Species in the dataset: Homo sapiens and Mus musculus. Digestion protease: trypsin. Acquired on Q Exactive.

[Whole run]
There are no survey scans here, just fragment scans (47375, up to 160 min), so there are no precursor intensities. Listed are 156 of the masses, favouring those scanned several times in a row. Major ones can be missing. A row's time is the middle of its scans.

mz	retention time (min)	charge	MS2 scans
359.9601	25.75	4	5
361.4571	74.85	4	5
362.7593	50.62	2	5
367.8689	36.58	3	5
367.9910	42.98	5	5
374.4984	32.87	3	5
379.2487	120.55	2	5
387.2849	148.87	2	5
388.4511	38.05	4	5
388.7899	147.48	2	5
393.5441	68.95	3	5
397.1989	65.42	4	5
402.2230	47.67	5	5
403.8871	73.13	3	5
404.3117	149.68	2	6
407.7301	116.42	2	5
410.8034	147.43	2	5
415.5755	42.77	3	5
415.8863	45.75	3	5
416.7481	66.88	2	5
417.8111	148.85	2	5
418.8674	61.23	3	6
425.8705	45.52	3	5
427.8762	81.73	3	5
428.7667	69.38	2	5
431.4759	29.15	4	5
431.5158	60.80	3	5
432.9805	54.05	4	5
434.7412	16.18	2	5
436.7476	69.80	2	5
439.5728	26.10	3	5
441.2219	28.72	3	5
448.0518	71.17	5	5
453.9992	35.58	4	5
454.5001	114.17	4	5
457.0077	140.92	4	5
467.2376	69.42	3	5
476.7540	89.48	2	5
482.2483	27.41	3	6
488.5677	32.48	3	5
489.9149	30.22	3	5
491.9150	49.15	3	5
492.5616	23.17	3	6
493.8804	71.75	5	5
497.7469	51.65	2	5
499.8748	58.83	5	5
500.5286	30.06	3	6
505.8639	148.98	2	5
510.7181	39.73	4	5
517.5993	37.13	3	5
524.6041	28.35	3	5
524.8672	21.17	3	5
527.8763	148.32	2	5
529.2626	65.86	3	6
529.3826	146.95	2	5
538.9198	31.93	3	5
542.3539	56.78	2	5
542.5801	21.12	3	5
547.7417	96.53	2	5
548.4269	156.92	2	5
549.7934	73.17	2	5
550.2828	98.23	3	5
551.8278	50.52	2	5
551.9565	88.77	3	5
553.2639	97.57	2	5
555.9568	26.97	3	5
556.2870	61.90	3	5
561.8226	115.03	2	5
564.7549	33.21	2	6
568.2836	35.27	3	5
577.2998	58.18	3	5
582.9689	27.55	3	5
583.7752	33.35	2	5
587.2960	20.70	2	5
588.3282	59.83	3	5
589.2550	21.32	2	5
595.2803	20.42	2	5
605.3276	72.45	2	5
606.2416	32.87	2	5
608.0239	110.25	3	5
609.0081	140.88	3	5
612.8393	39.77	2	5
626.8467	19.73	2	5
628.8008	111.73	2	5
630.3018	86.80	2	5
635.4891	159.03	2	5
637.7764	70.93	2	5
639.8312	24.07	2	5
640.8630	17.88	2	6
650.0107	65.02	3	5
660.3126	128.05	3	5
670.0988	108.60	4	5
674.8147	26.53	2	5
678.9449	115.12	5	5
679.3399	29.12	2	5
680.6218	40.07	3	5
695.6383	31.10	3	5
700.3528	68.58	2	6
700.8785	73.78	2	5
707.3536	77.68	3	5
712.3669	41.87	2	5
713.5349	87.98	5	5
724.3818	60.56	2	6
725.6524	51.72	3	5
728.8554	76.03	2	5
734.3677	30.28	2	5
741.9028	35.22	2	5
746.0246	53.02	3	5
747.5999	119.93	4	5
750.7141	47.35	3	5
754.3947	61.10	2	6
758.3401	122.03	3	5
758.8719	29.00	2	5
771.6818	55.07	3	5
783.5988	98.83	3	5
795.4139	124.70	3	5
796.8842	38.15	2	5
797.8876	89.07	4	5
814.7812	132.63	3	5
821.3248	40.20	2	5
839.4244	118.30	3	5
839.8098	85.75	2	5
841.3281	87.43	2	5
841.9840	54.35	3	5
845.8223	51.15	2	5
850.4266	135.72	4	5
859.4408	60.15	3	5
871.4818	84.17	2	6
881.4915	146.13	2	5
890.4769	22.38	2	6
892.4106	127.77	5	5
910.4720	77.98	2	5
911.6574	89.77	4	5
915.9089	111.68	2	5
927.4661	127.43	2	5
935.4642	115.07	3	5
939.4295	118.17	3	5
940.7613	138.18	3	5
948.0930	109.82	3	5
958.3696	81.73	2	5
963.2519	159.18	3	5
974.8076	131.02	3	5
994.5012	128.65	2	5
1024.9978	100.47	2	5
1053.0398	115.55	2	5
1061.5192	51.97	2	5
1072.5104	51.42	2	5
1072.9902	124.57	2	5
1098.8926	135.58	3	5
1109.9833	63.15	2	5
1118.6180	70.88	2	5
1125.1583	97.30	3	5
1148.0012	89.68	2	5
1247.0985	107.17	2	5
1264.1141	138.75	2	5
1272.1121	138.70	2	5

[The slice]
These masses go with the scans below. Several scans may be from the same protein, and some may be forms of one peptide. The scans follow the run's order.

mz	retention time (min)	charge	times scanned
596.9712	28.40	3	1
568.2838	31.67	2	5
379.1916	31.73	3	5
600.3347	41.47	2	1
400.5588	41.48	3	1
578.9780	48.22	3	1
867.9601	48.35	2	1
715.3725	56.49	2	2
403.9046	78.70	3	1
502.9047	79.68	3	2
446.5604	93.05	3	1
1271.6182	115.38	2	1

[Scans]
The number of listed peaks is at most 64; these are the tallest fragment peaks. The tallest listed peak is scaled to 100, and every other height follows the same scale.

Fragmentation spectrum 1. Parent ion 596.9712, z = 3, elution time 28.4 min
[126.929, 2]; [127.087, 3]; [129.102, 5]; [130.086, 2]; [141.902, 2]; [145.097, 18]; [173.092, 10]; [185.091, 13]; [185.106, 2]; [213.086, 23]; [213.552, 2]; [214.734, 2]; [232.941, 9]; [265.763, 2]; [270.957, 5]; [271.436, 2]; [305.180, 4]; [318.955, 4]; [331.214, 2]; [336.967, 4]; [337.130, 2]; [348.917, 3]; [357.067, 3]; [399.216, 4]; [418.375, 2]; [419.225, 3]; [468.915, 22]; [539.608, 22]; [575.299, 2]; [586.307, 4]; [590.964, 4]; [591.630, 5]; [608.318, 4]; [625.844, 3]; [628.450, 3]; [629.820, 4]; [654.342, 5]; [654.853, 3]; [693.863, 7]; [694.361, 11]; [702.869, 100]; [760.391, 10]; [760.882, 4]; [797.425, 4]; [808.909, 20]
Call: ATPDPGTHSKHQLNASK (prob. 0.99)
Protein: G patch domain-containing protein 1 (GPATCH1, Q9BRR8, Homo sapiens)
Marked peaks:
305.180 y3
419.225 y4
797.425 y7
399.216 y7 2+
654.342 y12 2+
702.869 y13 2+
808.909 y15 2+
539.608 y15 3+
173.092 b2
129.102 y1-H2O
130.086 y1-NH3
693.863 y13-H2O 2+
694.361 y13-NH3 2+
145.097 a2
590.964 parent-H2O 3+
185.091 internal-PD-CO
213.086 internal-PD
608.318 internal-PGTHSK

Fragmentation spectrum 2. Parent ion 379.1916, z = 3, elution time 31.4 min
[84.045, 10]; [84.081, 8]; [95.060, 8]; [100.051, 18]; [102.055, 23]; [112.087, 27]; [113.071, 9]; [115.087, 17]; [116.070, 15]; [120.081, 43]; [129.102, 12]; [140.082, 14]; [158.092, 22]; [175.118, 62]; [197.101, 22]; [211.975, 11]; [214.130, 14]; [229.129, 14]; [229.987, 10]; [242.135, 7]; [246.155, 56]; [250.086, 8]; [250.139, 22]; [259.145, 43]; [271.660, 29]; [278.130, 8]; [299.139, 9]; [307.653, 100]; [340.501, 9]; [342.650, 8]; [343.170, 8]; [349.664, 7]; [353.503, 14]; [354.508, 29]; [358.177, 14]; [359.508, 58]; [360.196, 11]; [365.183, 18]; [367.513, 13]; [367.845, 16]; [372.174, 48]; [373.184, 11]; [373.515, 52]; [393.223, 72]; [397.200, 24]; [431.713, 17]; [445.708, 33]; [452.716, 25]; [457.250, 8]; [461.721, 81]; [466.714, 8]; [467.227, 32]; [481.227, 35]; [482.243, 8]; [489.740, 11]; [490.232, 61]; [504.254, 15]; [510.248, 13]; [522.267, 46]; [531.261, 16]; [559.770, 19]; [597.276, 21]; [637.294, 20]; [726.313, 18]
Call: GRERDEFAR (prob. 0.99)
Protein: G patch domain-containing protein 1 (GPATCH1, Q9BRR8, Homo sapiens)
Marked peaks:
175.118 y1
246.155 y2
393.223 y3
522.267 y4
637.294 y5
397.200 y6 2+
461.721 y7 2+
214.130 b2
343.170 b3
250.139 b4 2+
307.653 b5 2+
372.174 b6 2+
445.708 b7 2+
481.227 b8 2+
158.092 y1-NH3
229.129 y2-NH3
504.254 y4-H2O
452.716 y7-H2O 2+
531.261 y8-NH3 2+
197.101 b2-NH3
482.243 b4-NH3
597.276 b5-NH3
299.139 b5-NH3 2+
726.313 b6-NH3
373.184 parent-H2O 3+
373.515 parent-NH3 3+
84.045 Imm-E-H2O
102.055 Imm-E
112.087 Imm-R-NH3
120.081 Imm-F

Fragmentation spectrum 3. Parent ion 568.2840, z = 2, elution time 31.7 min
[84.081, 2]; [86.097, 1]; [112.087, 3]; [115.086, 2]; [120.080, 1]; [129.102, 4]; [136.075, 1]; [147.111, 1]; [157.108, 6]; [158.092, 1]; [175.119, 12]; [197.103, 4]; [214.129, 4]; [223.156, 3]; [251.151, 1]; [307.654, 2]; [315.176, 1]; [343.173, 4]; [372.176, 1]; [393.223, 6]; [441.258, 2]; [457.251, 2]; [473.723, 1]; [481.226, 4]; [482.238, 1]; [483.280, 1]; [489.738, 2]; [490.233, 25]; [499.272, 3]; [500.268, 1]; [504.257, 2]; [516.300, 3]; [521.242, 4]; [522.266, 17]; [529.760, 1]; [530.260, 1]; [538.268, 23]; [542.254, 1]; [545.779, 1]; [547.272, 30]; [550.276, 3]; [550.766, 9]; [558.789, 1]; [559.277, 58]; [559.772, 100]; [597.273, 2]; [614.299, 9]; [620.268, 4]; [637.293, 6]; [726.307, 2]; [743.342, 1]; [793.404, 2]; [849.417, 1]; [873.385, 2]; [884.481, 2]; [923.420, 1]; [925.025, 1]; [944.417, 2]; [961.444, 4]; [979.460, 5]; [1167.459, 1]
Same neutral mass as scan 2, at another charge and at about the same time. Shared peaks include that scan's b3, b5 2+, b6 2+, b8 2+, y1, y3, y4 and y5.
Call: GRERDEFAR (prob. 0.98)
Protein: G patch domain-containing protein 1 (GPATCH1, Q9BRR8, Homo sapiens)
Marked peaks:
175.119 y1
393.223 y3
522.266 y4
637.293 y5
214.129 b2
343.173 b3
499.272 b4
614.299 b5
307.654 b5 2+
743.342 b6
372.176 b6 2+
961.444 b8
481.226 b8 2+
157.108 y1-H2O
158.092 y1-NH3
504.257 y4-H2O
620.268 y5-NH3
197.103 b2-NH3
597.273 b5-NH3
873.385 b7-NH3
944.417 b8-NH3
315.176 a3
559.277 parent-H2O 2+
559.772 parent-NH3 2+
112.087 Imm-R-NH3
120.080 Imm-F

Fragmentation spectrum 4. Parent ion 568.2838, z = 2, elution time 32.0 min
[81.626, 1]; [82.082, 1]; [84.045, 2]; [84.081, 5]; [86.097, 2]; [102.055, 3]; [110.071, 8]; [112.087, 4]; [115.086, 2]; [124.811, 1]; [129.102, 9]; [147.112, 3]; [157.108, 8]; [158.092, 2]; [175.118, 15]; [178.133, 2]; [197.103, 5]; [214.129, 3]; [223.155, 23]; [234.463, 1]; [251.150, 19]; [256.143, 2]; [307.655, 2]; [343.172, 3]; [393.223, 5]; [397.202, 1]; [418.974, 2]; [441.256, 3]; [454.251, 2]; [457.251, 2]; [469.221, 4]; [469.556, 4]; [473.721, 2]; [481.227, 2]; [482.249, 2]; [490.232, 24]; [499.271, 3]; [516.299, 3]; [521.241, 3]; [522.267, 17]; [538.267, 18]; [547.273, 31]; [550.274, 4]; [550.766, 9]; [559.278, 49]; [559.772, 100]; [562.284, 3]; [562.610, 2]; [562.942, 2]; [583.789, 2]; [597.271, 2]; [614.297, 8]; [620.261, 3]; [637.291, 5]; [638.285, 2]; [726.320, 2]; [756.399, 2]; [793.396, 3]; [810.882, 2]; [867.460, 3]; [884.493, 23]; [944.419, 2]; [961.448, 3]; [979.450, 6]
Same neutral mass as scan 2, at another charge. Shared peaks include scan 2's b3, b5 2+, b8 2+, y1, y3, y4, y5 and y6 2+.
Call: GRERDEFAR (prob. 0.99)
Protein: G patch domain-containing protein 1 (GPATCH1, Q9BRR8, Homo sapiens)
Marked peaks:
175.118 y1
393.223 y3
522.267 y4
637.291 y5
793.396 y6
397.202 y6 2+
214.129 b2
343.172 b3
499.271 b4
614.297 b5
307.655 b5 2+
961.448 b8
481.227 b8 2+
157.108 y1-H2O
158.092 y1-NH3
620.261 y5-NH3
197.103 b2-NH3
482.249 b4-NH3
597.271 b5-NH3
726.320 b6-NH3
944.419 b8-NH3
559.278 parent-H2O 2+
559.772 parent-NH3 2+
84.045 Imm-E-H2O
102.055 Imm-E
112.087 Imm-R-NH3

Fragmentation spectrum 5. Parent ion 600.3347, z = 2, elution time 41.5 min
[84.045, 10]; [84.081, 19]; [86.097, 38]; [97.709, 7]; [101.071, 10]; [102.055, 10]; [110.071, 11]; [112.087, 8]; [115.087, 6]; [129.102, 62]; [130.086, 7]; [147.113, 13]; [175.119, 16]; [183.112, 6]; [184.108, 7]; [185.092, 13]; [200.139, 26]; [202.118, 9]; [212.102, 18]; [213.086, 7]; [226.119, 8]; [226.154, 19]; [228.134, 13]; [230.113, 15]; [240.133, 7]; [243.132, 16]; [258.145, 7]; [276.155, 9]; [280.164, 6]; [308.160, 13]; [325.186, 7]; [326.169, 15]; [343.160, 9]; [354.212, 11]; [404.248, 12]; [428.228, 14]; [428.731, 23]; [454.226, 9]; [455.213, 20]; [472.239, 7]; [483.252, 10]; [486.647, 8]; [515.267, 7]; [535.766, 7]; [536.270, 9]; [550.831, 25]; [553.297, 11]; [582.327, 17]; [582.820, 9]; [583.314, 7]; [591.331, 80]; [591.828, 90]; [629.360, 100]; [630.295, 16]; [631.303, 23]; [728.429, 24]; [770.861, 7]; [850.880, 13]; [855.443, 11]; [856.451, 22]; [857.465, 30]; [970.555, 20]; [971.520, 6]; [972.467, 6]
Call: QTLEVPQKEK (prob. 0.99)
Protein: G patch domain-containing protein 1 (GPATCH1, Q9BRR8, Homo sapiens)
Marked peaks:
147.113 y1
276.155 y2
404.248 y3
629.360 y5
728.429 y6
857.465 y7
970.555 y8
230.113 b2
472.239 b4
129.102 y1-H2O
130.086 y1-NH3
258.145 y2-H2O
212.102 b2-H2O
213.086 b2-NH3
325.186 b3-H2O
326.169 b3-NH3
454.226 b4-H2O
455.213 b4-NH3
553.297 b5-H2O
101.071 a1
202.118 a2
591.331 parent-H2O 2+
226.119 internal-PQ
243.132 internal-LE
354.212 internal-PQK
483.252 internal-PQKE
84.045 Imm-E-H2O
84.081 Imm-K-NH3
86.097 Imm-L/I
102.055 Imm-E
591.828 parent-H2O 2+ isotope

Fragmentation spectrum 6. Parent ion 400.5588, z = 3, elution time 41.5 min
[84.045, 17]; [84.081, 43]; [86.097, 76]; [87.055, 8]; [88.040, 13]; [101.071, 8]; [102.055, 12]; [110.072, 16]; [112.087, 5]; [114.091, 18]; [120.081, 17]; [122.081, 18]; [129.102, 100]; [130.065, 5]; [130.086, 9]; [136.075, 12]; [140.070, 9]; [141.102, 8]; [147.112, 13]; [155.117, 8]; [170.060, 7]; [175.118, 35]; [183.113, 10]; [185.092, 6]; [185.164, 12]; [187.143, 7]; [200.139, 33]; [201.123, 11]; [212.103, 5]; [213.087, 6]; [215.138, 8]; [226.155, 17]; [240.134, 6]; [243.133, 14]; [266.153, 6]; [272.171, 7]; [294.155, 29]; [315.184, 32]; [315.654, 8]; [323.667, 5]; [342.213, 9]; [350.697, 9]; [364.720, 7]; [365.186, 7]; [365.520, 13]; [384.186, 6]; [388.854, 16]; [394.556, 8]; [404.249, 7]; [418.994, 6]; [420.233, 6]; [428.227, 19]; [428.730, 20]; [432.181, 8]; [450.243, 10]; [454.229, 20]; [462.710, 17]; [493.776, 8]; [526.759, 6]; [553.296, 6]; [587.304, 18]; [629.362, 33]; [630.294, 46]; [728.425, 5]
The same neutral mass as scan 5, in a different charge state and at about the same time. The peaks in common include scan 5's y1, y3, y5 and y6.
Call: QTLEVPQKEK (prob. 0.90)
Protein: G patch domain-containing protein 1 (GPATCH1, Q9BRR8, Homo sapiens)
Marked peaks:
147.112 y1
404.249 y3
629.362 y5
315.184 y5 2+
728.425 y6
364.720 y6 2+
129.102 y1-H2O
130.086 y1-NH3
420.233 y7-H2O 2+
212.103 b2-H2O
213.087 b2-NH3
454.229 b4-H2O
553.296 b5-H2O
101.071 a1
394.556 parent-H2O 3+
84.045 Imm-E-H2O
84.081 Imm-K-NH3
86.097 Imm-L/I
102.055 Imm-E

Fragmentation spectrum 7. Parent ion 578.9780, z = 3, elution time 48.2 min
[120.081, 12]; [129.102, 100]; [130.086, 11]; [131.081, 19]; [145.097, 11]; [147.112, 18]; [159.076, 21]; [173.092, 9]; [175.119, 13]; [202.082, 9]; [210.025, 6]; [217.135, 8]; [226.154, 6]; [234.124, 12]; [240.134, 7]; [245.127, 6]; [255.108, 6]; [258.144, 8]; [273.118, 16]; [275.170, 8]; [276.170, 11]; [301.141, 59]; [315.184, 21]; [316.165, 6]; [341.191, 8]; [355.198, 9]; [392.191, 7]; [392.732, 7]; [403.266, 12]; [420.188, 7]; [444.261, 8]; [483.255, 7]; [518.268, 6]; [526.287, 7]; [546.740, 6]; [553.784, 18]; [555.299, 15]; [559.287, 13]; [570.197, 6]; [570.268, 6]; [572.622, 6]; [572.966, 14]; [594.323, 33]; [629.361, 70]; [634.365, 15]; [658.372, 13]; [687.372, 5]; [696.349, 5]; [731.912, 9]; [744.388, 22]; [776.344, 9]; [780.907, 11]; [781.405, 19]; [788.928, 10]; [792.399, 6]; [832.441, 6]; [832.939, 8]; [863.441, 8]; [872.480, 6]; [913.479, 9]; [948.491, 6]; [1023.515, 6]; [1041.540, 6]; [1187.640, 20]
Call: ASNFKPFAKDPEKQK (prob. 0.99)
Protein: G patch domain-containing protein 1 (GPATCH1, Q9BRR8, Homo sapiens)
Marked peaks:
147.112 y1
275.170 y2
403.266 y3
629.361 y5
315.184 y5 2+
744.388 y6
872.480 y7
1187.640 y10
594.323 y10 2+
658.372 y11 2+
731.912 y12 2+
788.928 y13 2+
526.287 y13 3+
832.441 y14 2+
555.299 y14 3+
159.076 b2
273.118 b3
420.188 b4
792.399 b7
863.441 b8
553.784 b10 2+
129.102 y1-H2O
130.086 y1-NH3
258.144 y2-NH3
255.108 b3-H2O
131.081 a2
245.127 a3
392.191 a4
572.966 parent-H2O 3+
202.082 internal-SN
226.154 internal-KP
276.170 internal-FK
316.165 internal-PFA
355.198 internal-PEK
444.261 internal-KPFA
483.255 internal-PEKQ
559.287 internal-PFAKD
120.081 Imm-F
832.939 y14 2+ isotope

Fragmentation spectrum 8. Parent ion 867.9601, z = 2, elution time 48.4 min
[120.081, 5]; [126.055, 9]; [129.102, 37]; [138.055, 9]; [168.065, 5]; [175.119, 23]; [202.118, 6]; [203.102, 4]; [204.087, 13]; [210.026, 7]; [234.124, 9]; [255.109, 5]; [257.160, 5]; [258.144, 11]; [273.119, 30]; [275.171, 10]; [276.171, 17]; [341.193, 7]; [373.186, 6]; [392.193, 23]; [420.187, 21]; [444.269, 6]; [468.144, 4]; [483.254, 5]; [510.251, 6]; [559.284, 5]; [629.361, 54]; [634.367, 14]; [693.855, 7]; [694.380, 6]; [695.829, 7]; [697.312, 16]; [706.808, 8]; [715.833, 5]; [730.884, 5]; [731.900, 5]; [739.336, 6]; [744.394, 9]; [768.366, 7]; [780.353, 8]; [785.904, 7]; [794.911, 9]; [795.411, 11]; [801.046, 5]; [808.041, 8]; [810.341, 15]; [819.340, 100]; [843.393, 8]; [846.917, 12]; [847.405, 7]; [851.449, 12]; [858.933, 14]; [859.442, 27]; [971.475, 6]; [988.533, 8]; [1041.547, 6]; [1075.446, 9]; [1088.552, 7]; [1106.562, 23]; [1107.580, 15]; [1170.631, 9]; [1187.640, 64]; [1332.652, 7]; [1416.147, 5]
Same neutral mass as scan 7, at another charge and at about the same time. Recurring here: scan 7's b3, b4, y2, y5, y6, y10 and y12 2+.
Call: ASNFKPFAKDPEKQK (prob. 0.99)
Protein: G patch domain-containing protein 1 (GPATCH1, Q9BRR8, Homo sapiens)
Marked peaks:
275.171 y2
629.361 y5
744.394 y6
1187.640 y10
731.900 y12 2+
273.119 b3
420.187 b4
1106.562 b10
1332.652 b12
730.884 b13 2+
794.911 b14 2+
129.102 y1-H2O
257.160 y2-H2O
258.144 y2-NH3
255.109 b3-H2O
1088.552 b10-H2O
785.904 b14-H2O 2+
392.193 a4
859.442 parent-NH3 2+
483.254 internal-PEKQ
559.284 internal-PFAKD
120.081 Imm-F
795.411 b14 2+ isotope

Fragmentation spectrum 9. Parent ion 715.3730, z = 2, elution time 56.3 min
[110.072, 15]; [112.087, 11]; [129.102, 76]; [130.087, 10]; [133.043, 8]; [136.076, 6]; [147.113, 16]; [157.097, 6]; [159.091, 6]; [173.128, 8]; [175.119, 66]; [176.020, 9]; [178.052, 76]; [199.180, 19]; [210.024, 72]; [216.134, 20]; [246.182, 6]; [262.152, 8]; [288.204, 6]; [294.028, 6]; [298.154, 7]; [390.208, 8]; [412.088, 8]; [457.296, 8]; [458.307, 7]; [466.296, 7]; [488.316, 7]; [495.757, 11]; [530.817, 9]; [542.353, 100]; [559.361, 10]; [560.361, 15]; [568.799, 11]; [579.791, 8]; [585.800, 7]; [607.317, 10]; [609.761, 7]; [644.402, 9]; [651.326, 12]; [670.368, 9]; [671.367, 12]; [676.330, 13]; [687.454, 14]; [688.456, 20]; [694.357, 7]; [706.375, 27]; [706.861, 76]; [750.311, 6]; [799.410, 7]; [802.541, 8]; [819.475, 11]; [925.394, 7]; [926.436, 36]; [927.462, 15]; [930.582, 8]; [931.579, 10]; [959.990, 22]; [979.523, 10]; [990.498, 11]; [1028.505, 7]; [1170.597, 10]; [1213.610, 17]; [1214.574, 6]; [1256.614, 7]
Call: KMGWKEGQGVGPR (prob. 0.99)
Protein: G patch domain-containing protein 1 (GPATCH1, Q9BRR8, Homo sapiens)
Marked peaks:
175.119 y1
670.368 y7
799.410 y8
1170.597 y11
585.800 y11 2+
651.326 y12 2+
579.791 b11 2+
927.462 b8-H2O
706.375 parent-H2O 2+
706.861 parent-NH3 2+
112.087 Imm-R-NH3
159.091 Imm-W

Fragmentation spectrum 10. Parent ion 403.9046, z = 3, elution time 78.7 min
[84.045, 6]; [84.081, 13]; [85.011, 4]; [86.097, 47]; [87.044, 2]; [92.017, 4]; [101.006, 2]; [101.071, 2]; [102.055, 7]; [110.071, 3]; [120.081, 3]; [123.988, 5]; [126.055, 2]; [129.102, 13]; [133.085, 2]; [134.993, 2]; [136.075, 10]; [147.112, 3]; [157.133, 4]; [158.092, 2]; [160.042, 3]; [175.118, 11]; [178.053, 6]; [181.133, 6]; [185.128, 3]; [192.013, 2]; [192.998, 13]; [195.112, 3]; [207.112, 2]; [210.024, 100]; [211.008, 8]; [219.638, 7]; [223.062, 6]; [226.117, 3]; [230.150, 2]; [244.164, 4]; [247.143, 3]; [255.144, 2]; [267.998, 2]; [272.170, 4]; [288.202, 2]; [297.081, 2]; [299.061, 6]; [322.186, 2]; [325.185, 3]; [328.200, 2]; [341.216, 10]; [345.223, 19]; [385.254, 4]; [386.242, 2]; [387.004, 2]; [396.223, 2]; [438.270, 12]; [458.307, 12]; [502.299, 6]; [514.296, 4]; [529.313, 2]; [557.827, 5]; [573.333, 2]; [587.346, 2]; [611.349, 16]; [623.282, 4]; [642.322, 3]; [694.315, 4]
Call: KIYPPPELPR (prob. 0.99)
Protein: G patch domain-containing protein 1 (GPATCH1, Q9BRR8, Homo sapiens)
Marked peaks:
175.118 y1
272.170 y2
385.254 y3
514.296 y4
611.349 y5
502.299 b4
158.092 y1-NH3
255.144 y2-NH3
84.045 Imm-E-H2O
84.081 Imm-K-NH3
86.097 Imm-L/I
102.055 Imm-E
136.075 Imm-Y

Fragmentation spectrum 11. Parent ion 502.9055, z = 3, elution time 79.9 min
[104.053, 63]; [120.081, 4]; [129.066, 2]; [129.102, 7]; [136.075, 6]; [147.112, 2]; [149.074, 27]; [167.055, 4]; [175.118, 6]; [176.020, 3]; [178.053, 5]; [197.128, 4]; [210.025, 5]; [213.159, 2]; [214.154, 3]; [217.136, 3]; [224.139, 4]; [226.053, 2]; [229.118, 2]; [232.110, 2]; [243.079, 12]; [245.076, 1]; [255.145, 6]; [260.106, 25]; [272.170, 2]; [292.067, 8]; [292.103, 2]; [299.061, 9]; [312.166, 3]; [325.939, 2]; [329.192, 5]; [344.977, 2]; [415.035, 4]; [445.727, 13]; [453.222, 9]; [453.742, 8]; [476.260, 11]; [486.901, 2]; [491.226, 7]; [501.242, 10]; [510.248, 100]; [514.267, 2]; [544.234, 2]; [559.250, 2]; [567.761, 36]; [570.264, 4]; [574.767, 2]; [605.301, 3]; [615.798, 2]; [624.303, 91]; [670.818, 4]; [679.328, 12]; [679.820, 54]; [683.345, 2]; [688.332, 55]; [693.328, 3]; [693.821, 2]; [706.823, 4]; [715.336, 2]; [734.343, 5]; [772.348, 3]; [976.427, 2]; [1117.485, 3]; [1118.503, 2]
Call: MQIDEREEFGPR (prob. 0.99)
Protein: G patch domain-containing protein 1 (GPATCH1, Q9BRR8, Homo sapiens)
Marked peaks:
175.118 y1
272.170 y2
329.192 y3
476.260 y4
605.301 y5
734.343 y6
445.727 y7 2+
510.248 y8 2+
567.761 y9 2+
624.303 y10 2+
688.332 y11 2+
260.106 b2
255.145 y2-NH3
312.166 y3-NH3
501.242 y8-H2O 2+
1117.485 y9-NH3
559.250 y9-NH3 2+
679.328 y11-H2O 2+
679.820 y11-NH3 2+
243.079 b2-NH3
232.110 a2
229.118 internal-ID
245.076 internal-DE
544.234 internal-EREE
104.053 Imm-M
120.081 Imm-F

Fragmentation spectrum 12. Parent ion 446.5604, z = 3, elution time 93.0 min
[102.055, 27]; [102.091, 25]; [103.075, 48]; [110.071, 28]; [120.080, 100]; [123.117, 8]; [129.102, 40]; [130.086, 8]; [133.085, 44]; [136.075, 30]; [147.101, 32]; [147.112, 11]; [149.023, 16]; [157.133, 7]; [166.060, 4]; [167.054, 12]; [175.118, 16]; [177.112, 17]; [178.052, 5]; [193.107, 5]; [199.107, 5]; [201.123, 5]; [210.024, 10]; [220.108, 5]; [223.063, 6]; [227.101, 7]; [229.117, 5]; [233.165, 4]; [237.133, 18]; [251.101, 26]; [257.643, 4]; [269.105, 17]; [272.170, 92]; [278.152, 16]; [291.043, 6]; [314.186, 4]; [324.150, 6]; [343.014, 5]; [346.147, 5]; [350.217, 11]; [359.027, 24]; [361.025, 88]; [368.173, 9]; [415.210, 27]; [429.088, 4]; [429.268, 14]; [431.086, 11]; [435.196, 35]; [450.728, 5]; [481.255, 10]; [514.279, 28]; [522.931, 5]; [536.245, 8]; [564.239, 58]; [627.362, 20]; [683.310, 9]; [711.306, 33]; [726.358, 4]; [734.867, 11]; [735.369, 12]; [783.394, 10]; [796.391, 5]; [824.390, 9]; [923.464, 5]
Call: RYDEFLVHMK (prob. 0.99)
Protein: G patch domain-containing protein 1 (GPATCH1, Q9BRR8, Homo sapiens)
Marked peaks:
147.112 y1
278.152 y2
415.210 y3
514.279 y4
257.643 y4 2+
627.362 y5
314.186 y5 2+
435.196 b3
564.239 b4
711.306 b5
824.390 b6
923.464 b7
129.102 y1-H2O
130.086 y1-NH3
536.245 a4
683.310 a5
796.391 a6
350.217 internal-LVH
368.173 internal-VHM
481.255 internal-LVHM
102.055 Imm-E
110.071 Imm-H
120.080 Imm-F
136.075 Imm-Y

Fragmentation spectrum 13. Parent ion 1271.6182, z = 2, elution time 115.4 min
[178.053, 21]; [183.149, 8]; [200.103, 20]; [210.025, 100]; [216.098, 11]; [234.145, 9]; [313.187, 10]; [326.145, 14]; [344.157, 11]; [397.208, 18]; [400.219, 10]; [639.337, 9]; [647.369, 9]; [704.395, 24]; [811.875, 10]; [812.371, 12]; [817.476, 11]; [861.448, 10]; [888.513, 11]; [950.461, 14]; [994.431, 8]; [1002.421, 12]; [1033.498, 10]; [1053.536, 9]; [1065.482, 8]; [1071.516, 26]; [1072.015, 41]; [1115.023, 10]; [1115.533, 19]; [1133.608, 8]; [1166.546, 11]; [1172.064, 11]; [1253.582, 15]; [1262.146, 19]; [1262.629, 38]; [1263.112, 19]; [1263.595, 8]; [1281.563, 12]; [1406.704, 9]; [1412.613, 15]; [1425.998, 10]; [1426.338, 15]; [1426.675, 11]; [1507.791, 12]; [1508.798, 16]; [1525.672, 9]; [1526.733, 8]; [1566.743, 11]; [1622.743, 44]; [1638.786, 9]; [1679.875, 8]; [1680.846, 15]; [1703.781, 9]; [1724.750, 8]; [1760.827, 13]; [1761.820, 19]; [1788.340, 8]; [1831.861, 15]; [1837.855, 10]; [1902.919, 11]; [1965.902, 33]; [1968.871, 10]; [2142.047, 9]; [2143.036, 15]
Call: AQLSPAAAAGHC(cam)SWNMALGGGTATLK at M+1 (prob. 0.99)
Protein: G patch domain-containing protein 1 (GPATCH1, Q9BRR8, Homo sapiens)
Marked peaks:
647.369 y7
704.395 y8
817.476 y9
888.513 y10
1133.608 y12
1406.704 y14
1566.743 y15
1703.781 y16
1760.827 y17
1831.861 y18
1902.919 y19
2142.047 y22
1071.516 y22 2+
1115.023 y23 2+
200.103 b2
313.187 b3
400.219 b4
639.337 b7
1724.750 b17
1837.855 b18
1262.629 parent-NH3 2+
216.098 internal-GGT
1072.015 y22 2+ isotope
1115.533 y23 2+ isotope
1761.820 y17 isotope
2143.036 y22 isotope

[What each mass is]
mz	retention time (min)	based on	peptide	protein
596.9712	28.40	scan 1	ATPDPGTHSKHQLNASK	GPATCH1
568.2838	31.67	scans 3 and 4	GRERDEFAR	GPATCH1
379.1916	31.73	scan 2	GRERDEFAR	GPATCH1
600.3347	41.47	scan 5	QTLEVPQKEK	GPATCH1
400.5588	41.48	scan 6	QTLEVPQKEK	GPATCH1
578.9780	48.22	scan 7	ASNFKPFAKDPEKQK	GPATCH1
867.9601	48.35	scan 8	ASNFKPFAKDPEKQK	GPATCH1
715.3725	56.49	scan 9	KMGWKEGQGVGPR	GPATCH1
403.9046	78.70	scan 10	KIYPPPELPR	GPATCH1
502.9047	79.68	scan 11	MQIDEREEFGPR	GPATCH1
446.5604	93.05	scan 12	RYDEFLVHMK	GPATCH1
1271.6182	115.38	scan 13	AQLSPAAAAGHC(cam)SWNMALGGGTATLK at M+1	GPATCH1

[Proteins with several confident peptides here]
- Scans 1, 2, 3, 4, 5, 6, 7, 8, 9, 10, 11, 12 and 13: 9 peptides of G patch domain-containing protein 1 (GPATCH1, Q9BRR8, Homo sapiens). These scans cover residues 162-174, 360-369, 401-417, 474-524, 545-553, 822-833 and 844-853 of its 931 residues.